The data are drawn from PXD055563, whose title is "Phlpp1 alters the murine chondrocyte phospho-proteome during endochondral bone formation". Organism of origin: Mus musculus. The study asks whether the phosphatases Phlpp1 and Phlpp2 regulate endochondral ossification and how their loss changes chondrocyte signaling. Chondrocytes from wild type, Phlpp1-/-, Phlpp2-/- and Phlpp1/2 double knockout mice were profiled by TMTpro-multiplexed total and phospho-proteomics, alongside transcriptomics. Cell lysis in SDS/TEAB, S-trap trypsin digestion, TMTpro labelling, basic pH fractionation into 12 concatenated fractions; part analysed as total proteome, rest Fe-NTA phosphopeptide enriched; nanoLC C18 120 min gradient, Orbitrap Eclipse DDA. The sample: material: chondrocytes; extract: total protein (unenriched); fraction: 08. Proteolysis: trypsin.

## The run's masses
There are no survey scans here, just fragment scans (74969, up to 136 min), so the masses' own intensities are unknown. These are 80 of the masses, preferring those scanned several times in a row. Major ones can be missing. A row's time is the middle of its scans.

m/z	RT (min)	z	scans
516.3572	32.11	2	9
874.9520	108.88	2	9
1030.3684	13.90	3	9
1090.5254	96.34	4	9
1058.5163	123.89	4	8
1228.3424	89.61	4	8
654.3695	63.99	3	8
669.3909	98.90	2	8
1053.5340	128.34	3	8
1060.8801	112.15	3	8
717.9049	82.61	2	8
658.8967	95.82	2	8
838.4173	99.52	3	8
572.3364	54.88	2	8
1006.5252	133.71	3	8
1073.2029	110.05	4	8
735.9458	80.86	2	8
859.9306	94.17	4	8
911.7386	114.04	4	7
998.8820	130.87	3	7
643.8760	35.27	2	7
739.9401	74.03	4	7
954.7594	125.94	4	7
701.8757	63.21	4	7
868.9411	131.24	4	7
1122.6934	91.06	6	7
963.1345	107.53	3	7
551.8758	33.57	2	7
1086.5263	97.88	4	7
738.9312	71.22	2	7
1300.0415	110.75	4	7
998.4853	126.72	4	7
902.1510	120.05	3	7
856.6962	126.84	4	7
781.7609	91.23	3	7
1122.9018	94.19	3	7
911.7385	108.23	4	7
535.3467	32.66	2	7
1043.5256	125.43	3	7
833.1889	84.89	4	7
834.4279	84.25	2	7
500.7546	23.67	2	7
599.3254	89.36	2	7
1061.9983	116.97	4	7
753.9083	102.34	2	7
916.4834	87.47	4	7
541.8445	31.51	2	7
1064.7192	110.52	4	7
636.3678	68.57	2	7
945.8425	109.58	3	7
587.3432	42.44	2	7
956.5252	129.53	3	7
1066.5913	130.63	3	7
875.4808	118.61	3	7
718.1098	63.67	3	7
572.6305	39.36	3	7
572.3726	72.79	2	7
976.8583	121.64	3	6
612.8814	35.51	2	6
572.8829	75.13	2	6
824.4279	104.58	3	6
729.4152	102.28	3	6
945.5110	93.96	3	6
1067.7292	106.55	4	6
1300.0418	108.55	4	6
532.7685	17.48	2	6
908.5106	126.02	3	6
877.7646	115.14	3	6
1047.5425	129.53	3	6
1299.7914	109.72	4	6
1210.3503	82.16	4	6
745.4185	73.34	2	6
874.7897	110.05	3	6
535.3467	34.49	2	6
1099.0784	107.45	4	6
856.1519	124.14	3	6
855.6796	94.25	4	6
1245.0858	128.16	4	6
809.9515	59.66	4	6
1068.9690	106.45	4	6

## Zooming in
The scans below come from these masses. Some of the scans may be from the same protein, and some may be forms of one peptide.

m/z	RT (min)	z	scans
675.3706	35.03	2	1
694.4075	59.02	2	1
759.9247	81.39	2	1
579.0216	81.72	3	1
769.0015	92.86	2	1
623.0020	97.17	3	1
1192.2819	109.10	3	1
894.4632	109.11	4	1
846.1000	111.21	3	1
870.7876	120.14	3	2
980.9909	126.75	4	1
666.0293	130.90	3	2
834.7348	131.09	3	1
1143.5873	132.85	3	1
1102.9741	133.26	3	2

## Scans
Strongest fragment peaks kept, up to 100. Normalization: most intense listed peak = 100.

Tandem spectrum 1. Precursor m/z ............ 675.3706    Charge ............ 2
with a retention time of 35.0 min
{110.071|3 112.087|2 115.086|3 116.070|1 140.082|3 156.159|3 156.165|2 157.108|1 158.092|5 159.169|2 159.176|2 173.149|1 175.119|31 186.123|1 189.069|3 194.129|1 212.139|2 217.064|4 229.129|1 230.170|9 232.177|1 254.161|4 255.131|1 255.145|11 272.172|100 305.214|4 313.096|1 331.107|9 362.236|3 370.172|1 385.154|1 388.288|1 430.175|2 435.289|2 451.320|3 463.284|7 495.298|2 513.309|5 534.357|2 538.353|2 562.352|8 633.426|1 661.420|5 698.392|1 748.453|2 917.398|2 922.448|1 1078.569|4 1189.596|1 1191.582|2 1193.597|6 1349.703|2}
Ion assignments:
- R-NH3 immonium, 112.09
- y1-H2O+, 157.11
- y1-NH3+, 158.09
- y1+, 175.12
- y2-H2O+, 254.16
- y2-NH3+, 255.15
- y2+, 272.17
- cleaved tag, 305.21
- b1+, 362.24
- y3-NH3+, 370.17
- a2+, 435.29
- b2+, 463.28
- a3+, 534.36
- b3+, 562.35
- a4+, 633.43
- b4+, 661.42
- b5+, 748.45
- b8+, 1078.57
Candidate: [TMTpro]-GTVVSSQDPR, 0.99
Protein: 28S rRNA (uridine-N(3))-methyltransferase (Spout1, Q3UHX9)

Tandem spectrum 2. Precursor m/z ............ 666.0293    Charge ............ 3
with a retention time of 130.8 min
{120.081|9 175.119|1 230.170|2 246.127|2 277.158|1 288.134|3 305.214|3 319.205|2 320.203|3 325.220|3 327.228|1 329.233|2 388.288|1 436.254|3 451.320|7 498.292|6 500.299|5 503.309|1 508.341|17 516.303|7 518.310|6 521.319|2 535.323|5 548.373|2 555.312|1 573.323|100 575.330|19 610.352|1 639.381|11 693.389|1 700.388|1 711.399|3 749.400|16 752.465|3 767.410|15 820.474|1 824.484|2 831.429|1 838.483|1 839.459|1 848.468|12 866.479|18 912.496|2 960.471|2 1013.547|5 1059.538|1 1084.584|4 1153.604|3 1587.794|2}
Ion assignments:
- F immonium, 120.08
- cleaved tag, 305.21
- b1+, 436.25
- y1+, 451.32
- y2+, 508.34
- b2+, 535.32
- y3+, 639.38
- b4-H2O+, 749.40
- y4+, 752.47
- b4+, 767.41
- a5+, 838.48
- b5-H2O+, 848.47
- b5+, 866.48
- y5+, 912.50
- b6+, 1013.55
- b7+, 1084.58
Candidate: [TMTpro]-MVMTVFAC[Carbamidomethyl]LMGK[TMTpro], 0.99
Protein: Plastin-2 (Lcp1, Q61233) (or a close relative)

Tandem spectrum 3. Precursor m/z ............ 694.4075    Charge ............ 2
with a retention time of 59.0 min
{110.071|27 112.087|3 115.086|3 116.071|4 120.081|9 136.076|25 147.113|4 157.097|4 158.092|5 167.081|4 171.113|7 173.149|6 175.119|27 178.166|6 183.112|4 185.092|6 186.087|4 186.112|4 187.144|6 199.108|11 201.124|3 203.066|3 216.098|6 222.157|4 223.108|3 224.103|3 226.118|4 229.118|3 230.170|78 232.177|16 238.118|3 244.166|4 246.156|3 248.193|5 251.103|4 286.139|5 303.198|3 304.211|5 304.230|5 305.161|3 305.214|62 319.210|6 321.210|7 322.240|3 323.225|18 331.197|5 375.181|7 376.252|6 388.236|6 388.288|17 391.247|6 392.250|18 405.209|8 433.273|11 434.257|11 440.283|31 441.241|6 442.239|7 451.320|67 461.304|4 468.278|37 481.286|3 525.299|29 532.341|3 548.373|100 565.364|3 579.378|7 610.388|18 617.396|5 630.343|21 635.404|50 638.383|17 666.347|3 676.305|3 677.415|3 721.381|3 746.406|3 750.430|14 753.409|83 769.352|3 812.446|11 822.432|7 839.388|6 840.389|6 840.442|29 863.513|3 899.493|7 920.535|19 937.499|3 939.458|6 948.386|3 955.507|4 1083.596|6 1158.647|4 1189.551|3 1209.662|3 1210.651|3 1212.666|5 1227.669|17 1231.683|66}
Ion assignments:
- Y immonium, 136.08
- int. SP-CO, 157.10
- int. SP-H2O, 167.08
- int. GL, 171.11
- int. SP, 185.09
- int. LD-CO, 201.12
- int. DS, 203.07
- int. LD, 229.12
- int. GLD, 286.14
- cleaved tag, 305.21
- a1+, 440.28
- y1+, 451.32
- b1+, 468.28
- b2+, 525.30
- y2+, 548.37
- a3+, 610.39
- y3-H2O+, 617.40
- y3+, 635.40
- b3+, 638.38
- y4+, 750.43
- b4+, 753.41
- a5+, 812.45
- b5-H2O+, 822.43
- b5+, 840.44
- y5+, 863.51
- y6+, 920.54
- b6+, 937.50
Candidate: [TMTpro]-YGLDSPK[TMTpro], 0.99
Protein: E3 ubiquitin-protein ligase RNF130 (Rnf130, Q8VEM1)

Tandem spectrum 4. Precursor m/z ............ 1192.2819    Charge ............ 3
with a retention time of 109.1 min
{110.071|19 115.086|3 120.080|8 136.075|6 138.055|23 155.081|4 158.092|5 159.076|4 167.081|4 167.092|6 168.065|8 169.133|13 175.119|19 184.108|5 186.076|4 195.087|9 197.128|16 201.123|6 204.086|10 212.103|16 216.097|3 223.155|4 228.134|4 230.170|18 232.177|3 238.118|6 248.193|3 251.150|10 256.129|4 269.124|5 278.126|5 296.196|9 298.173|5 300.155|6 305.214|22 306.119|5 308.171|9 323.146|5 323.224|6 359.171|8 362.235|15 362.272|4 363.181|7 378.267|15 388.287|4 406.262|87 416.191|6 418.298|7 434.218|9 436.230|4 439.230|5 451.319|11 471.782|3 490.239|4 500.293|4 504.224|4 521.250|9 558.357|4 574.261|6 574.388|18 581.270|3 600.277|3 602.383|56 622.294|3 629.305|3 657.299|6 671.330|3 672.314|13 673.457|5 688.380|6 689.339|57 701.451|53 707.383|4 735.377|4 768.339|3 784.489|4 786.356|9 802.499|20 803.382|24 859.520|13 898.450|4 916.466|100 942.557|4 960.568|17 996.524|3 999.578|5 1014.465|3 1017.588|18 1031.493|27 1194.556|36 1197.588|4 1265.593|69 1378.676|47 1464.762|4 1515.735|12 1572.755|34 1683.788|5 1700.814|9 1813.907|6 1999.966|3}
Ion assignments:
- H immonium, 110.07
- F immonium, 120.08
- Y immonium, 136.08
- int. GP, 155.08
- y1-NH3+, 158.09
- int. TG, 159.08
- int. GH-CO, 167.09
- int. PV-CO, 169.13
- y1+, 175.12
- int. PN-CO, 184.11
- int. GH, 195.09
- int. PV, 197.13
- int. VT, 201.12
- int. PN, 212.10
- int. GTG, 216.10
- int. HL-CO, 223.16
- int. LN, 228.13
- int. TGP-H2O, 238.12
- int. HL, 251.15
- int. TGP, 256.13
- int. GPN, 269.12
- int. PVV, 296.20
- int. LGE, 300.16
- cleaved tag, 305.21
- int. GHL, 308.17
- int. QGH, 323.15
- int. PNF, 359.17
- y3+, 363.18
- a1+, 378.27
- b1+, 406.26
- int. GPNF, 416.19
- y4+, 434.22
- int. LQGH, 436.23
- y5-NH3+, 504.22
- y5+, 521.25
- a3+, 574.39
- b3+, 602.38
- y7-H2O+, 671.33
- y7-NH3+, 672.31
- a4+, 673.46
- y7+, 689.34
- b4+, 701.45
- b5-H2O+, 784.49
- y8-NH3+, 786.36
- b5+, 802.50
- y8+, 803.38
- b6+, 859.52
- y9-H2O+, 898.45
- y9+, 916.47
- b7-H2O+, 942.56
- b7+, 960.57
- b8-H2O+, 999.58
- y10-NH3+, 1014.47
- b8+, 1017.59
- y10+, 1031.49
- y11+, 1194.56
- y12+, 1265.59
- y13+, 1378.68
- y14+, 1515.74
- y15+, 1572.76
- y16-NH3+, 1683.79
- y16+, 1700.81
- y17+, 1813.91
- y19+, 1999.97
Candidate: [TMTpro]-TPVVTGTGPNFSLGELQGHLAYDLNPASAGMR, 0.99
Protein: Nuclear factor 1 C-type (Nfic, P70255)

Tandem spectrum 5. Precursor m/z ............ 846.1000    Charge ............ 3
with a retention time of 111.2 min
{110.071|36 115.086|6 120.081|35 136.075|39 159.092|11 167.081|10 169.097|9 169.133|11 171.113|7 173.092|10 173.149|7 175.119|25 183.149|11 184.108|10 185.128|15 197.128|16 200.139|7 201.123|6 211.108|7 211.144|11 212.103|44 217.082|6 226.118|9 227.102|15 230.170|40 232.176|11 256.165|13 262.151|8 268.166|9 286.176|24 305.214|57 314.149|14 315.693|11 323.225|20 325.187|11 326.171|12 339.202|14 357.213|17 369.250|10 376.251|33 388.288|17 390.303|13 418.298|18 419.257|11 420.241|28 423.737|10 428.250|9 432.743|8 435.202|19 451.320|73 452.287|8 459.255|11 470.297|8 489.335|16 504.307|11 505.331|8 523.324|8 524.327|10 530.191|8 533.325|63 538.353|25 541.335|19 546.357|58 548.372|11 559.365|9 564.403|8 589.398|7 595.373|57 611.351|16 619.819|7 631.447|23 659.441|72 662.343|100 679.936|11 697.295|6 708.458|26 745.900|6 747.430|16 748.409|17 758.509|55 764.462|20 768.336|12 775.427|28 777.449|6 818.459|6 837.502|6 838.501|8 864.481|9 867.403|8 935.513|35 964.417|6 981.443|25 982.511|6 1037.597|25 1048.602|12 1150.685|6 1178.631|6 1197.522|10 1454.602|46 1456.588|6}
Ion assignments:
- F immonium, 120.08
- y1+, 175.12
- cleaved tag, 305.21
- int. PNL, 325.19
- b1+, 376.25
- y3+, 435.20
- b2+, 489.34
- b3+, 546.36
- a4+, 631.45
- b4+, 659.44
- y5+, 697.30
- b5+, 758.51
- y6+, 768.34
- y7+, 867.40
- y8-NH3+, 964.42
- y8+, 981.44
- y10+, 1197.52
- y12+, 1454.60
Candidate: [TMTpro]-ALGIVPNLPC[Carbamidomethyl]TDNVAFDMER, 0.99
Protein: E3 ubiquitin-protein ligase RNF130 (Rnf130, Q8VEM1)
Probable co-eluting peptide: [TMTpro]-DIPFSAIYFPVYAHC[Carbamidomethyl]K[TMTpro]/3 at m/z 846.12, with y1+ 451.32, b2+ 533.33, y2+ 611.35, y3+ 748.41, b4+ 777.45, b5+ 864.48, b6+ 935.51, y5+ 982.51, b7+ 1048.60, y7+ 1178.63

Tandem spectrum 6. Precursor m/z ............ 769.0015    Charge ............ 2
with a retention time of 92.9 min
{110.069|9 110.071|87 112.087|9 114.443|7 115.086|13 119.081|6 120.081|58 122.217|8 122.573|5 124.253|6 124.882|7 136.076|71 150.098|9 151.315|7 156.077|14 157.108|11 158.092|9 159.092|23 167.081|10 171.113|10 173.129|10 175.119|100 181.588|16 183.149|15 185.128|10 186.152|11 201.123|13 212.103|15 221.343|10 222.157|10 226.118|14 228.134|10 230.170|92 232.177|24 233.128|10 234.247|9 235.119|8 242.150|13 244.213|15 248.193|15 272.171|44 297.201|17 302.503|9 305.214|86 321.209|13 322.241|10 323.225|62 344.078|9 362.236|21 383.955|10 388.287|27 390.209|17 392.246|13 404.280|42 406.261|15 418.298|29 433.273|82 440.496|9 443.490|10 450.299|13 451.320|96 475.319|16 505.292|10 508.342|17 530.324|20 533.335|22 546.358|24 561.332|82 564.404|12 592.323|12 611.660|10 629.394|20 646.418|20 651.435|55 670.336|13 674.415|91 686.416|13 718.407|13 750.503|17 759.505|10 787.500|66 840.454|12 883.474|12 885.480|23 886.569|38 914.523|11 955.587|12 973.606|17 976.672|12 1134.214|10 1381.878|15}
Ion assignments:
- cleaved tag, 305.21
- b1+, 433.27
- y1+, 451.32
- a2+, 533.34
- b2+, 561.33
- y2+, 564.40
- a3+, 646.42
- y3+, 651.44
- b3+, 674.42
- y4+, 750.50
- a4+, 759.51
- b4+, 787.50
- b5+, 886.57
- b6-H2O+, 955.59
- b6+, 973.61
- y6+, 976.67
Candidate: [TMTpro]-QQLLVSLK[TMTpro], 0.99
Protein: Anaphase-promoting complex subunit 2 (Anapc2, Q8BZQ7)

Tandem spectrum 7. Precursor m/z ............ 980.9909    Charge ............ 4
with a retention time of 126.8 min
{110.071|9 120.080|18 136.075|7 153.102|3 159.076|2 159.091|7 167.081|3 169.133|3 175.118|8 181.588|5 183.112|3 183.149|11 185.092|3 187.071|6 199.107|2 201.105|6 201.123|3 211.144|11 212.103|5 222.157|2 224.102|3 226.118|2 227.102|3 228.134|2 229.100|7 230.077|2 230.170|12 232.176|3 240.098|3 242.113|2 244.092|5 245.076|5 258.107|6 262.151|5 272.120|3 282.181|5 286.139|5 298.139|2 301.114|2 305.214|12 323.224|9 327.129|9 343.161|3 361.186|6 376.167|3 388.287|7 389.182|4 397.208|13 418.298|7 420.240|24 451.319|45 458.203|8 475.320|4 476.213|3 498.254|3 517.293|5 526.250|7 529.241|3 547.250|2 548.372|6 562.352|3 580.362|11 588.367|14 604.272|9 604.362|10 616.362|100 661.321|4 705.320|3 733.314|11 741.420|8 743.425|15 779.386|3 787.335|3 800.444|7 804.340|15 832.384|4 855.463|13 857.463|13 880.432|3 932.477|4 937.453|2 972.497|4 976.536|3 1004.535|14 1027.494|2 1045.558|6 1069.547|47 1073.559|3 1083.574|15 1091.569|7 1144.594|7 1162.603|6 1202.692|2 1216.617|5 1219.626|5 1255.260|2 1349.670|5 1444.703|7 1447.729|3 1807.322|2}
Ion assignments:
- F immonium, 120.08
- Y immonium, 136.08
- int. SA, 159.08
- int. PS-H2O, 167.08
- int. IP-CO, 183.15
- int. PS, 185.09
- int. GE, 187.07
- int. PM-CO, 201.11
- int. IP, 211.14
- int. PN, 212.10
- int. PSG-H2O, 224.10
- int. PM, 229.10
- int. ND, 230.08
- int. AGE-H2O, 240.10
- int. PSG, 242.11
- int. DE, 245.08
- int. AGE, 258.11
- int. PLA, 282.18
- int. GEV, 286.14
- cleaved tag, 305.21
- int. PND, 327.13
- int. PMF, 376.17
- int. PSGF, 389.18
- int. PLAD, 397.21
- b1+, 420.24
- y1+, 451.32
- int. PSGFS, 476.21
- b2+, 517.29
- int. PLADE, 526.25
- int. PSGFSA, 547.25
- y2-H2O+, 562.35
- y2+, 580.36
- a3+, 588.37
- b3+, 616.36
- y3+, 743.43
- b5+, 800.44
- b6+, 857.46
- y5+, 972.50
- a7+, 976.54
- b7+, 1004.54
- y6+, 1069.55
- b8-H2O+, 1073.56
- b8+, 1091.57
- b9-H2O+, 1144.59
- b9+, 1162.60
- y7+, 1216.62
- b10+, 1219.63
- y9+, 1444.70
- b12+, 1447.73
Candidate: [TMTpro]-DPVPSGFSAGEVLIPLADEYDPMFPNDYEK[TMTpro], 0.99
Protein: Splicing factor 45 (Rbm17, Q8JZX4)

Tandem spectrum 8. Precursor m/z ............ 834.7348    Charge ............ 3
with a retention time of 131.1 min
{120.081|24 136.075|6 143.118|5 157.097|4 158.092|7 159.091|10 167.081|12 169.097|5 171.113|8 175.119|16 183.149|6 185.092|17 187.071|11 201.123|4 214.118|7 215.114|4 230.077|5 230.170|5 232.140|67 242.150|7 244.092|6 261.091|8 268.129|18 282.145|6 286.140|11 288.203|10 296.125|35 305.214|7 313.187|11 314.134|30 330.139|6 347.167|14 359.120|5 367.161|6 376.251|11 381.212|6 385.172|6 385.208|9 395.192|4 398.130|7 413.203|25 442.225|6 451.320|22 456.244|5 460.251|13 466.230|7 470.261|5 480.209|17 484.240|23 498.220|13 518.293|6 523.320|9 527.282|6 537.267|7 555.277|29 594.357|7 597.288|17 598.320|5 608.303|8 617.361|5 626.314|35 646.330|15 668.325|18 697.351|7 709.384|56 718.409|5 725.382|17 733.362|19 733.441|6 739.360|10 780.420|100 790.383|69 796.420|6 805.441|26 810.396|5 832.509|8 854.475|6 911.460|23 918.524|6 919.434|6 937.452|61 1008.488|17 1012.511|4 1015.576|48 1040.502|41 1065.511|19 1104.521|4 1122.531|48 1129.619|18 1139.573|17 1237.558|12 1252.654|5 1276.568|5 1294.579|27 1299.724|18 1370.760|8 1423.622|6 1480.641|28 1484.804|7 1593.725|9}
Ion assignments:
- F immonium, 120.08
- int. VA-CO, 143.12
- a2+, 157.10
- y1-NH3+, 158.09
- W immonium, 159.09
- b2-H2O+, 167.08
- int. AP, 169.10
- int. VA, 171.11
- y1+, 175.12
- b2+, 185.09
- int. GE, 187.07
- int. AAA, 214.12
- y2-NH3+, 215.11
- int. GDG, 230.08
- y2+, 232.14
- int. VAA, 242.15
- int. GEG, 244.09
- b3+, 282.15
- int. LDG, 286.14
- int. PSE-H2O, 296.13
- int. VAAA, 313.19
- int. PSE, 314.13
- y3-NH3+, 330.14
- y3+, 347.17
- int. GEGD, 359.12
- int. APSE, 385.17
- int. PSEV, 413.20
- y4+, 460.25
- b5-H2O+, 480.21
- int. PSEVA, 484.24
- b5+, 498.22
- int. PSEVAA, 555.28
- b6+, 597.29
- y5+, 646.33
- b7+, 668.33
- y6+, 733.36
- b8+, 739.36
- y7+, 790.38
- b9+, 810.40
- y8-H2O+, 919.43
- y8+, 937.45
- y9+, 1008.49
- y10+, 1065.51
- y11-H2O+, 1104.52
- y11+, 1122.53
- y12+, 1237.56
- y13-H2O+, 1276.57
- y13+, 1294.58
- y14+, 1423.62
- y15+, 1480.64
- y16+, 1593.73
Candidate: [Acetyl]-AAPSEVAAAVLGEGDGGAFGSWLDGR, 0.99
Protein: Coiled-coil domain-containing protein 43 (Ccdc43, Q9CR29)
Probable co-eluting peptide: [TMTpro]-AFADAMEVIPSTLAENAGLNPISTVTELR/4 at m/z 834.44, with y2+ 288.20, y4+ 518.29, b2+ 523.32, b3+ 594.36, y5+ 617.36, b4+ 709.38, y6+ 718.41, b5+ 780.42, y7+ 805.44, b6+ 911.46, y8+ 918.52, y9+ 1015.58, b7+ 1040.50, y10+ 1129.62, b8+ 1139.57, b9+ 1252.65, y12+ 1299.72, y13+ 1370.76, y14+ 1484.80

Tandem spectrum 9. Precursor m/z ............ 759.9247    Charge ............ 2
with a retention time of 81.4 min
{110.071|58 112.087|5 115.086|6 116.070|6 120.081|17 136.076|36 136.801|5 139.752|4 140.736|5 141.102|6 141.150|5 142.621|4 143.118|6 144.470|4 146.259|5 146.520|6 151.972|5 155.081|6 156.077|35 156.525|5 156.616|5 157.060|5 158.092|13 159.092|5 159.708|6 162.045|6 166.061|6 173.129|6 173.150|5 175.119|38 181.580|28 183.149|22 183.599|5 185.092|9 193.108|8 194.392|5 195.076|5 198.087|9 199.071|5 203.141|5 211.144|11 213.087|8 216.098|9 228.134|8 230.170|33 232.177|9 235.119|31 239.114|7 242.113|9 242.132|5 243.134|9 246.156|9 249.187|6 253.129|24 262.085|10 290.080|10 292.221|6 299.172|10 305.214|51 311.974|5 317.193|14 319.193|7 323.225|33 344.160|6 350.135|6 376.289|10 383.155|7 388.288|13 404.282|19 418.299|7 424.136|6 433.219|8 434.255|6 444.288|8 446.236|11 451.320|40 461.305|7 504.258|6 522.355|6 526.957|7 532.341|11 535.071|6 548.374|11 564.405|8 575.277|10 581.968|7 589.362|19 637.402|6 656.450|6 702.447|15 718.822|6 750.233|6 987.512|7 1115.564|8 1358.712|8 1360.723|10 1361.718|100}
Ion assignments:
- R-NH3 immonium, 112.09
- y1-NH3+, 158.09
- y1+, 175.12
- y2+, 246.16
- cleaved tag, 305.21
- y3+, 317.19
- a1+, 376.29
- b1+, 404.28
- y4+, 446.24
- b2+, 532.34
- y5+, 575.28
- b3+, 589.36
- b4+, 702.45
- y9+, 987.51
- y10+, 1115.56
Candidate: [TMTpro]-VQGLLEEEAAR, 0.99
Protein: Sterile alpha motif domain-containing protein 1 (Samd1, D3YXK1)

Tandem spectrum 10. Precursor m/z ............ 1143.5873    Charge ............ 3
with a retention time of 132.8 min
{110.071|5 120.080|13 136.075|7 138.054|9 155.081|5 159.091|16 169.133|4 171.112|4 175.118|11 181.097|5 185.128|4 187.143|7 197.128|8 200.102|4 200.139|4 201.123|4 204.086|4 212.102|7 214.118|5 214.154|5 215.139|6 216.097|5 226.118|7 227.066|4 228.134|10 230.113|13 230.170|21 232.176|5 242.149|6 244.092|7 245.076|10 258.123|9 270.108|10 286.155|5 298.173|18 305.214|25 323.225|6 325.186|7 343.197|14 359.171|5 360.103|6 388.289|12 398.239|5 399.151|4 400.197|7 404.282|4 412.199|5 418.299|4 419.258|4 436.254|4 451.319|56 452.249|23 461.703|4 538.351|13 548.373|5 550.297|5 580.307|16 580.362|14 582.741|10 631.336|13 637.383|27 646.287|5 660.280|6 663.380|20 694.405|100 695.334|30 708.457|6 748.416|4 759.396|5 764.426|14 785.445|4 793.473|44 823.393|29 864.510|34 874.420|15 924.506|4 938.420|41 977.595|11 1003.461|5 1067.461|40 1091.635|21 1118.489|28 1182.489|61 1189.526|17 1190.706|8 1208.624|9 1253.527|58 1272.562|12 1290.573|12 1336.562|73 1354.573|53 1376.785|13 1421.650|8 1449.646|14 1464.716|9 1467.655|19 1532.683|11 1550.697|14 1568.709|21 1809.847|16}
Ion assignments:
- W immonium, 159.09
- int. AV, 171.11
- int. LA, 185.13
- int. TL-CO, 187.14
- int. TL-H2O, 197.13
- int. NL-CO, 200.14
- int. TQ-H2O, 212.10
- int. VN, 214.12
- int. QL-CO, 214.15
- int. TL, 215.14
- int. QD-CO, 216.10
- int. DE-H2O, 227.07
- int. NL, 228.13
- int. TQ, 230.11
- int. QL, 242.15
- int. QD, 244.09
- int. DE, 245.08
- int. AW, 258.12
- int. WV, 286.16
- cleaved tag, 305.21
- int. LTQ-H2O, 325.19
- int. LTQ, 343.20
- int. TAW, 359.17
- int. DED, 360.10
- int. VNLA, 398.24
- int. WVN, 400.20
- y1+, 451.32
- b1+, 452.25
- b2+, 580.31
- y2+, 580.36
- b3-CH4SO+, 631.34
- y3+, 637.38
- y4+, 694.41
- b3+, 695.33
- b4-CH4SO+, 759.40
- y5+, 793.47
- b4+, 823.39
- y6+, 864.51
- b5-CH4SO+, 874.42
- b5+, 938.42
- y7+, 977.60
- b6-CH4SO+, 1003.46
- b6+, 1067.46
- y8+, 1091.64
- b7-CH4SO+, 1118.49
- b7+, 1182.49
- b8-CH4SO+, 1189.53
- y9+, 1190.71
- b8+, 1253.53
- b9-CH4SO+, 1290.57
- b9-H2O+, 1336.56
- b9+, 1354.57
- y10+, 1376.79
- b10-H2O+, 1449.65
- b10+, 1467.66
- b11-H2O+, 1550.70
- b11+, 1568.71
- b13+, 1809.85
Candidate: [TMTpro]-M[Oxidation]QDQDEDATLTQLATAWVNLAVGGEK[TMTpro], 0.99
Protein: Coatomer subunit epsilon (Cope, O89079)

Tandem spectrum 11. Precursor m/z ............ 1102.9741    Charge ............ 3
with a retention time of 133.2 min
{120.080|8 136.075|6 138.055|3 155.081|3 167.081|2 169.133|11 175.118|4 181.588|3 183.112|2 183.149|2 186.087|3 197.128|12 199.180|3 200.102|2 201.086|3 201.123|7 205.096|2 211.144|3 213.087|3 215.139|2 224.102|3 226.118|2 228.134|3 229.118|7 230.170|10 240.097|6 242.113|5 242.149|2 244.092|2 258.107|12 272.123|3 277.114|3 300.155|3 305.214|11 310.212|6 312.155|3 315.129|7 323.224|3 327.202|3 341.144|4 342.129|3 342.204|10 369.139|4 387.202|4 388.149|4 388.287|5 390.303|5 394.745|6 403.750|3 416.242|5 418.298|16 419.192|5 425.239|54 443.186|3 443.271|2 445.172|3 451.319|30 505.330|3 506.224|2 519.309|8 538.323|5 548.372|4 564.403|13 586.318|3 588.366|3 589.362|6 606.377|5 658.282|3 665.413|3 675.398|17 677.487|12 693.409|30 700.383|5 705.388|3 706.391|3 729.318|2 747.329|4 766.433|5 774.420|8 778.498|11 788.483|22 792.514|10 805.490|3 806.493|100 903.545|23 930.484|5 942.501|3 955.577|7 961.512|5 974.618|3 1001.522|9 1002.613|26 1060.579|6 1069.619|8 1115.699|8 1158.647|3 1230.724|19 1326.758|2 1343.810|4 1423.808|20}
Ion assignments:
- Y immonium, 136.08
- int. PG, 155.08
- int. PV-CO, 169.13
- int. SL-H2O, 183.11
- int. LP-CO, 183.15
- int. PV, 197.13
- int. SL, 201.12
- int. LP, 211.14
- int. PGS-H2O, 224.10
- int. QP, 226.12
- int. IN, 228.13
- int. LD, 229.12
- int. PGS, 242.11
- int. IQ, 242.15
- int. IDA, 300.16
- cleaved tag, 305.21
- int. LPV, 310.21
- int. LDL, 342.20
- a1+, 390.30
- b1+, 418.30
- int. PVLD, 425.24
- y1+, 451.32
- b2+, 505.33
- int. INYD, 506.22
- int. PVLDL, 538.32
- y2+, 564.40
- b3-H2O+, 588.37
- b3+, 606.38
- a4+, 665.41
- b4-H2O+, 675.40
- y3+, 677.49
- b4+, 693.41
- a5+, 778.50
- b5-H2O+, 788.48
- y4+, 792.51
- b5+, 806.49
- b6+, 903.55
- y5+, 955.58
- a7+, 974.62
- b7+, 1002.61
- y6+, 1069.62
- b8+, 1115.70
- b9+, 1230.72
- y9+, 1326.76
- b10+, 1343.81
- y10+, 1423.81
Candidate: [TMTpro]-ISTSLPVLDLIDAIQPGSINYDLLK[TMTpro], 0.99
Protein: Plastin-2 (Lcp1, Q61233)

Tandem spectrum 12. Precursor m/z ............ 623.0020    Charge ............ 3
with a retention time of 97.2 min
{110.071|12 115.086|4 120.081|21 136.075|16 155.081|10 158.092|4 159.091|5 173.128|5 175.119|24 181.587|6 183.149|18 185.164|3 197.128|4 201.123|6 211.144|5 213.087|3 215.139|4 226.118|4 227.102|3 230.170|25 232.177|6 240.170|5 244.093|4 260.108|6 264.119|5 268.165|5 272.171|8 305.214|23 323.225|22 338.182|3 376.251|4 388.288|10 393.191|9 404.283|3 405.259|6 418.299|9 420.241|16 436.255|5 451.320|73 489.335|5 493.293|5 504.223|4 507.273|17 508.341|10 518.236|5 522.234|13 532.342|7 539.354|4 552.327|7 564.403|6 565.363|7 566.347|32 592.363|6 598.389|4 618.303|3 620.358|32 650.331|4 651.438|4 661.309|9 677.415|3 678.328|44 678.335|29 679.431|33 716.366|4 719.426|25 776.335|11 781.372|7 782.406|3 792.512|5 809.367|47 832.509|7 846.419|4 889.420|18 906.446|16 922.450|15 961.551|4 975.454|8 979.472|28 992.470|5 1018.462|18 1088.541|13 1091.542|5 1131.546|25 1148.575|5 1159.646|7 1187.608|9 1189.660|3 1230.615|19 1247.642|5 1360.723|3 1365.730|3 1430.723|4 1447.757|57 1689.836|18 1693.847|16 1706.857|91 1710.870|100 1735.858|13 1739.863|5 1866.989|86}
Ion assignments:
- y1-NH3+, 158.09
- y1+, 175.12
- cleaved tag, 305.21
- y3+, 393.19
- b1+, 420.24
- y4-H2O+, 504.22
- b2+, 507.27
- y4+, 522.23
- a3+, 592.36
- b3+, 620.36
- y5-NH3+, 661.31
- y5+, 678.34
- b4+, 719.43
- y6-NH3+, 776.34
- b5+, 832.51
- y7-NH3+, 889.42
- y7+, 906.45
- b6+, 961.55
- y8-NH3+, 1018.46
- y9-NH3+, 1131.55
- y9+, 1148.58
- b8+, 1189.66
- y10-NH3+, 1230.62
- y10+, 1247.64
- y11+, 1360.72
- y12-NH3+, 1430.72
- y12+, 1447.76
- prec+, 1866.99
Candidate: [TMTpro]-DSIVLELDREMSR, 0.99
Protein: Coatomer subunit epsilon (Cope, O89079)
Probable co-eluting peptide: [TMTpro]-DEEMIGPILDK[TMTpro]/3 at m/z 623.35, with y1+ 451.32, y2+ 566.35, b3+ 678.33, y3+ 679.43, y4+ 792.51, b4+ 809.37, b5+ 922.45, b6+ 979.47

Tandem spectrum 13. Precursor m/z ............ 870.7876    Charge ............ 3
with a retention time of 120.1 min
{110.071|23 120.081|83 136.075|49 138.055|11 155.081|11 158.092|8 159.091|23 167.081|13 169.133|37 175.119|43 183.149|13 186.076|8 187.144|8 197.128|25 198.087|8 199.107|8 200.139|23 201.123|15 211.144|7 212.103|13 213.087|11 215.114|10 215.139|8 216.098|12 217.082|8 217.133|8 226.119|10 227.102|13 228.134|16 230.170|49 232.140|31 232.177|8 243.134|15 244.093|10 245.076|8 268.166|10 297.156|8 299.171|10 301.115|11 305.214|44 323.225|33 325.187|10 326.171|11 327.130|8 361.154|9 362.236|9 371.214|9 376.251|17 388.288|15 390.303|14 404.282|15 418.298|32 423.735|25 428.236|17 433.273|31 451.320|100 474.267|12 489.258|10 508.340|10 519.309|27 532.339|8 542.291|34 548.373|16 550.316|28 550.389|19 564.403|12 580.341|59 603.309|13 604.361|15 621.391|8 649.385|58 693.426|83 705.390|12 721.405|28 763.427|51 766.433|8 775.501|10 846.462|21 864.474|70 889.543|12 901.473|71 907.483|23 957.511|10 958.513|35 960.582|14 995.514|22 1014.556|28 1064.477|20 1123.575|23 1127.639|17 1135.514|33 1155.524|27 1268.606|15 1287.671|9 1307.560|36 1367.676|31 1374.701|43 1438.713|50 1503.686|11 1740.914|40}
Ion assignments:
- y1-NH3+, 158.09
- y1+, 175.12
- y2-NH3+, 215.11
- y2+, 232.14
- int. LGQ, 299.17
- cleaved tag, 305.21
- int. TMQ, 361.15
- b1+, 362.24
- y4+, 474.27
- b3+, 550.32
- y5+, 603.31
- a4+, 621.39
- b4+, 649.39
- b5+, 763.43
- b6-H2O+, 846.46
- b6+, 864.47
- y8+, 901.47
- b7+, 995.51
- y9+, 1014.56
- b8+, 1123.58
- y10+, 1127.64
- y11+, 1287.67
- y12+, 1374.70
Candidate: [TMTpro]-GSTVNTMQISC[Carbamidomethyl]LLGQIELEGR, 0.99
Protein: DNA-directed RNA polymerase I subunit RPA1 (Polr1a, O35134)

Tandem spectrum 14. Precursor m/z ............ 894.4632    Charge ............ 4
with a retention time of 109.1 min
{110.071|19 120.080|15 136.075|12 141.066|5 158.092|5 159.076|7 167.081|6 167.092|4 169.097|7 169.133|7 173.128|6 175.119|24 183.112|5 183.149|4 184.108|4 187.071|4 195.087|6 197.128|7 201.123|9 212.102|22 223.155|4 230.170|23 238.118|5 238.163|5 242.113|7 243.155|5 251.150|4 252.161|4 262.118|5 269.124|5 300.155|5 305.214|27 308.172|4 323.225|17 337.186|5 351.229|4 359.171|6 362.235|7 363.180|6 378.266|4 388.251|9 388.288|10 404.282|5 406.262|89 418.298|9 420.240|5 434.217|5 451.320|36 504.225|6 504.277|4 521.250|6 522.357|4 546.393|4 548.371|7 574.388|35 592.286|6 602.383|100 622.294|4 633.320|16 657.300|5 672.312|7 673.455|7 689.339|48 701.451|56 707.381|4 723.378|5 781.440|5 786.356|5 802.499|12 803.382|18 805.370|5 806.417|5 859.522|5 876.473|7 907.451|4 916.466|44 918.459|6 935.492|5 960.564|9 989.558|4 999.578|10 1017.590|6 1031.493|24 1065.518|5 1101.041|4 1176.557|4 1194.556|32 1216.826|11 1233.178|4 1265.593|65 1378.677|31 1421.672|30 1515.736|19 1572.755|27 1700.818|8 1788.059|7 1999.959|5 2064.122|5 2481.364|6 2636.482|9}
Same neutral mass as scan 4, in a different charge state and at about the same time. Shared peaks include that scan's y10+, y11+, y12+, y13+, y14+, y15+, y16+ and y19+.
Ion assignments:
- H immonium, 110.07
- F immonium, 120.08
- Y immonium, 136.08
- int. TG-H2O, 141.07
- y1-NH3+, 158.09
- int. TG, 159.08
- int. GH-CO, 167.09
- int. PA, 169.10
- int. PV-CO, 169.13
- int. VT-CO, 173.13
- y1+, 175.12
- int. VT-H2O, 183.11
- int. PN-CO, 184.11
- int. GE, 187.07
- int. GH, 195.09
- int. PV, 197.13
- int. VT, 201.12
- int. PN, 212.10
- int. HL-CO, 223.16
- int. HL, 251.15
- int. NF, 262.12
- int. GPN, 269.12
- int. LGE, 300.16
- cleaved tag, 305.21
- int. GHL, 308.17
- int. PNF, 359.17
- y3+, 363.18
- a1+, 378.27
- b1+, 406.26
- y4+, 434.22
- y5-NH3+, 504.23
- y5+, 521.25
- a3+, 574.39
- y6+, 592.29
- b3+, 602.38
- y7-NH3+, 672.31
- a4+, 673.46
- y7+, 689.34
- b4+, 701.45
- y8-NH3+, 786.36
- b5+, 802.50
- y8+, 803.38
- b6+, 859.52
- y17++, 907.45
- y9+, 916.47
- b7+, 960.56
- b8-H2O+, 999.58
- b8+, 1017.59
- y10+, 1031.49
- y11+, 1194.56
- y12+, 1265.59
- y13+, 1378.68
- y14+, 1515.74
- y15+, 1572.76
- y16+, 1700.82
- y19+, 1999.96
Candidate: [TMTpro]-TPVVTGTGPNFSLGELQGHLAYDLNPASAGMR, 0.99
Protein: Nuclear factor 1 C-type (Nfic, P70255)

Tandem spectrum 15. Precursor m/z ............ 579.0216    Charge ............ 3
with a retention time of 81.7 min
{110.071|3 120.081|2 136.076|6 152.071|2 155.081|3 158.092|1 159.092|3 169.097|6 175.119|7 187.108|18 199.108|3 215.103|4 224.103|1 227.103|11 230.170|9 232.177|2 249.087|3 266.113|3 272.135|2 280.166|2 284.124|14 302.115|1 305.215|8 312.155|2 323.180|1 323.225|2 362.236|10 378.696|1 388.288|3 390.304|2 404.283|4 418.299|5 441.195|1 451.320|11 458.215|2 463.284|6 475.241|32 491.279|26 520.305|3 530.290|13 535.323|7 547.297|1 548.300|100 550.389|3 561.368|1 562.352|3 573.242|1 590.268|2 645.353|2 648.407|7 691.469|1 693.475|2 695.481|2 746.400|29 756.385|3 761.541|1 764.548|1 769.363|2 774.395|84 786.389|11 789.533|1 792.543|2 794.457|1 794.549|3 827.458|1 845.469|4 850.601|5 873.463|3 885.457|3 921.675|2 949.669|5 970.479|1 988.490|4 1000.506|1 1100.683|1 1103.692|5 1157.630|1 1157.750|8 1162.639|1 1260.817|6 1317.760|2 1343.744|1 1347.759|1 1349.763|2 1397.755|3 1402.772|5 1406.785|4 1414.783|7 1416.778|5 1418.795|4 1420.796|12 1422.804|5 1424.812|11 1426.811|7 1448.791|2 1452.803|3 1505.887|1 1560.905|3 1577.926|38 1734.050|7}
Ion assignments:
- y1-NH3+, 158.09
- W immonium, 159.09
- y1+, 175.12
- y2-NH3+, 272.14
- cleaved tag, 305.22
- a1+, 390.30
- b1+, 418.30
- y3-NH3+, 458.22
- y3+, 475.24
- y4-NH3+, 573.24
- y4+, 590.27
- y6-NH3+, 769.36
- y6+, 786.39
- b2+, 850.60
- y7+, 885.46
- a3+, 921.68
- b3+, 949.67
- b6+, 1260.82
- y8+, 1317.76
Candidate: [TMTpro]-IK[TMTpro]VPVDWNR, 0.90
Protein: Plastin-2 (Lcp1, Q61233)

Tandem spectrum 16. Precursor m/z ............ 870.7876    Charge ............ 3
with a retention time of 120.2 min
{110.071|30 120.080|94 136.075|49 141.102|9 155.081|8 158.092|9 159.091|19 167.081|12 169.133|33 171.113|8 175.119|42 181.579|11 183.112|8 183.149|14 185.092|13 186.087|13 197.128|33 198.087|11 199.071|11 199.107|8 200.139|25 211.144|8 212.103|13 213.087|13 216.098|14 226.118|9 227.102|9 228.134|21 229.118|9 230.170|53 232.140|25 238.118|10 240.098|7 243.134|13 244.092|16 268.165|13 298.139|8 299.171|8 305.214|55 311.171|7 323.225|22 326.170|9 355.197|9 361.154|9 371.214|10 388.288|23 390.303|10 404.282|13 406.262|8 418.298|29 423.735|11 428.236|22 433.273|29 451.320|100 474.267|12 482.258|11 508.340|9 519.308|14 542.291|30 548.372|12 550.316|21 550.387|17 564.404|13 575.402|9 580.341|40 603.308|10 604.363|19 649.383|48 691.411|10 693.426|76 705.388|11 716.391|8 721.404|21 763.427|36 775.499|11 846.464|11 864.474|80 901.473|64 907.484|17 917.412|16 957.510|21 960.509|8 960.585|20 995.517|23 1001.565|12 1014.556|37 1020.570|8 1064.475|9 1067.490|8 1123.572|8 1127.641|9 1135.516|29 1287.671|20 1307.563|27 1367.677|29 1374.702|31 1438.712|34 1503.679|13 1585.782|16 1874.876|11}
The same precursor as scan 13 and at about the same time. Shared peaks include that scan's y2+, y4+, y5+, y8+, y9+, y10+, y11+ and y12+.
Ion assignments:
- y1-NH3+, 158.09
- y1+, 175.12
- y2+, 232.14
- int. LGQ, 299.17
- cleaved tag, 305.21
- int. TMQ, 361.15
- y4+, 474.27
- b3+, 550.32
- y5+, 603.31
- b4+, 649.38
- y6+, 716.39
- b5+, 763.43
- b6-H2O+, 846.46
- b6+, 864.47
- y8+, 901.47
- b7+, 995.52
- y9+, 1014.56
- b8+, 1123.57
- y10+, 1127.64
- y11+, 1287.67
- y12+, 1374.70
Candidate: [TMTpro]-GSTVNTMQISC[Carbamidomethyl]LLGQIELEGR, 0.99
Protein: DNA-directed RNA polymerase I subunit RPA1 (Polr1a, O35134)
Probable co-eluting peptide: [TMTpro]-TVSEWISQMATLPQASNLATR/3 at m/z 870.13, with b4+ 721.40, b5+ 907.48, y9+ 957.51, b6+ 1020.57

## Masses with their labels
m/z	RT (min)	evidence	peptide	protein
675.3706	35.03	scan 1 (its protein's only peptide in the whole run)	[TMTpro]-GTVVSSQDPR	Spout1 (rests on one peptide)
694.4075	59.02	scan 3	[TMTpro]-YGLDSPK[TMTpro]	Rnf130
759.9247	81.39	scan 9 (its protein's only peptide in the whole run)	[TMTpro]-VQGLLEEEAAR	Samd1 (rests on one peptide)
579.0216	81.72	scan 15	[TMTpro]-IK[TMTpro]VPVDWNR	Lcp1
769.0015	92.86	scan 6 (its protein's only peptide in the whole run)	[TMTpro]-QQLLVSLK[TMTpro]	Anapc2 (rests on one peptide)
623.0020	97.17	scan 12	[TMTpro]-DSIVLELDREMSR	Cope
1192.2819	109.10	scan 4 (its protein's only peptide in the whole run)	[TMTpro]-TPVVTGTGPNFSLGELQGHLAYDLNPASAGMR	Nfic (rests on one peptide)
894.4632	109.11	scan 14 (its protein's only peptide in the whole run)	[TMTpro]-TPVVTGTGPNFSLGELQGHLAYDLNPASAGMR	Nfic (rests on one peptide)
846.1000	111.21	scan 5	[TMTpro]-ALGIVPNLPC[Carbamidomethyl]TDNVAFDMER	Rnf130
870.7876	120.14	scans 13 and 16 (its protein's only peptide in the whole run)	[TMTpro]-GSTVNTMQISC[Carbamidomethyl]LLGQIELEGR	Polr1a (rests on one peptide)
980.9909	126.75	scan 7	[TMTpro]-DPVPSGFSAGEVLIPLADEYDPMFPNDYEK[TMTpro]	Rbm17
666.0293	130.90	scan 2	[TMTpro]-MVMTVFAC[Carbamidomethyl]LMGK[TMTpro]	Lcp1 (or a close relative)
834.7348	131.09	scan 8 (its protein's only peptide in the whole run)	[Acetyl]-AAPSEVAAAVLGEGDGGAFGSWLDGR	Ccdc43 (rests on one peptide)
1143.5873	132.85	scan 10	[TMTpro]-M[Oxidation]QDQDEDATLTQLATAWVNLAVGGEK[TMTpro]	Cope
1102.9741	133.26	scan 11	[TMTpro]-ISTSLPVLDLIDAIQPGSINYDLLK[TMTpro]	Lcp1

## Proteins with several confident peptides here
- Scans 2, 11 and 15: 3 peptides of Plastin-2 (Lcp1, Q61233). These scans cover residues 433-441, 546-570 and 611-622 of its 627 residues. 1 of the peptides could also come from a close relative.
- Scans 3 and 5: 2 peptides of E3 ubiquitin-protein ligase RNF130 (Rnf130, Q8VEM1). These scans cover residues 61-67 and 311-330 of its 419 residues.
- Scans 10 and 12: 2 peptides of Coatomer subunit epsilon (Cope, O89079). These scans cover residues 98-110 and 172-197 of its 308 residues.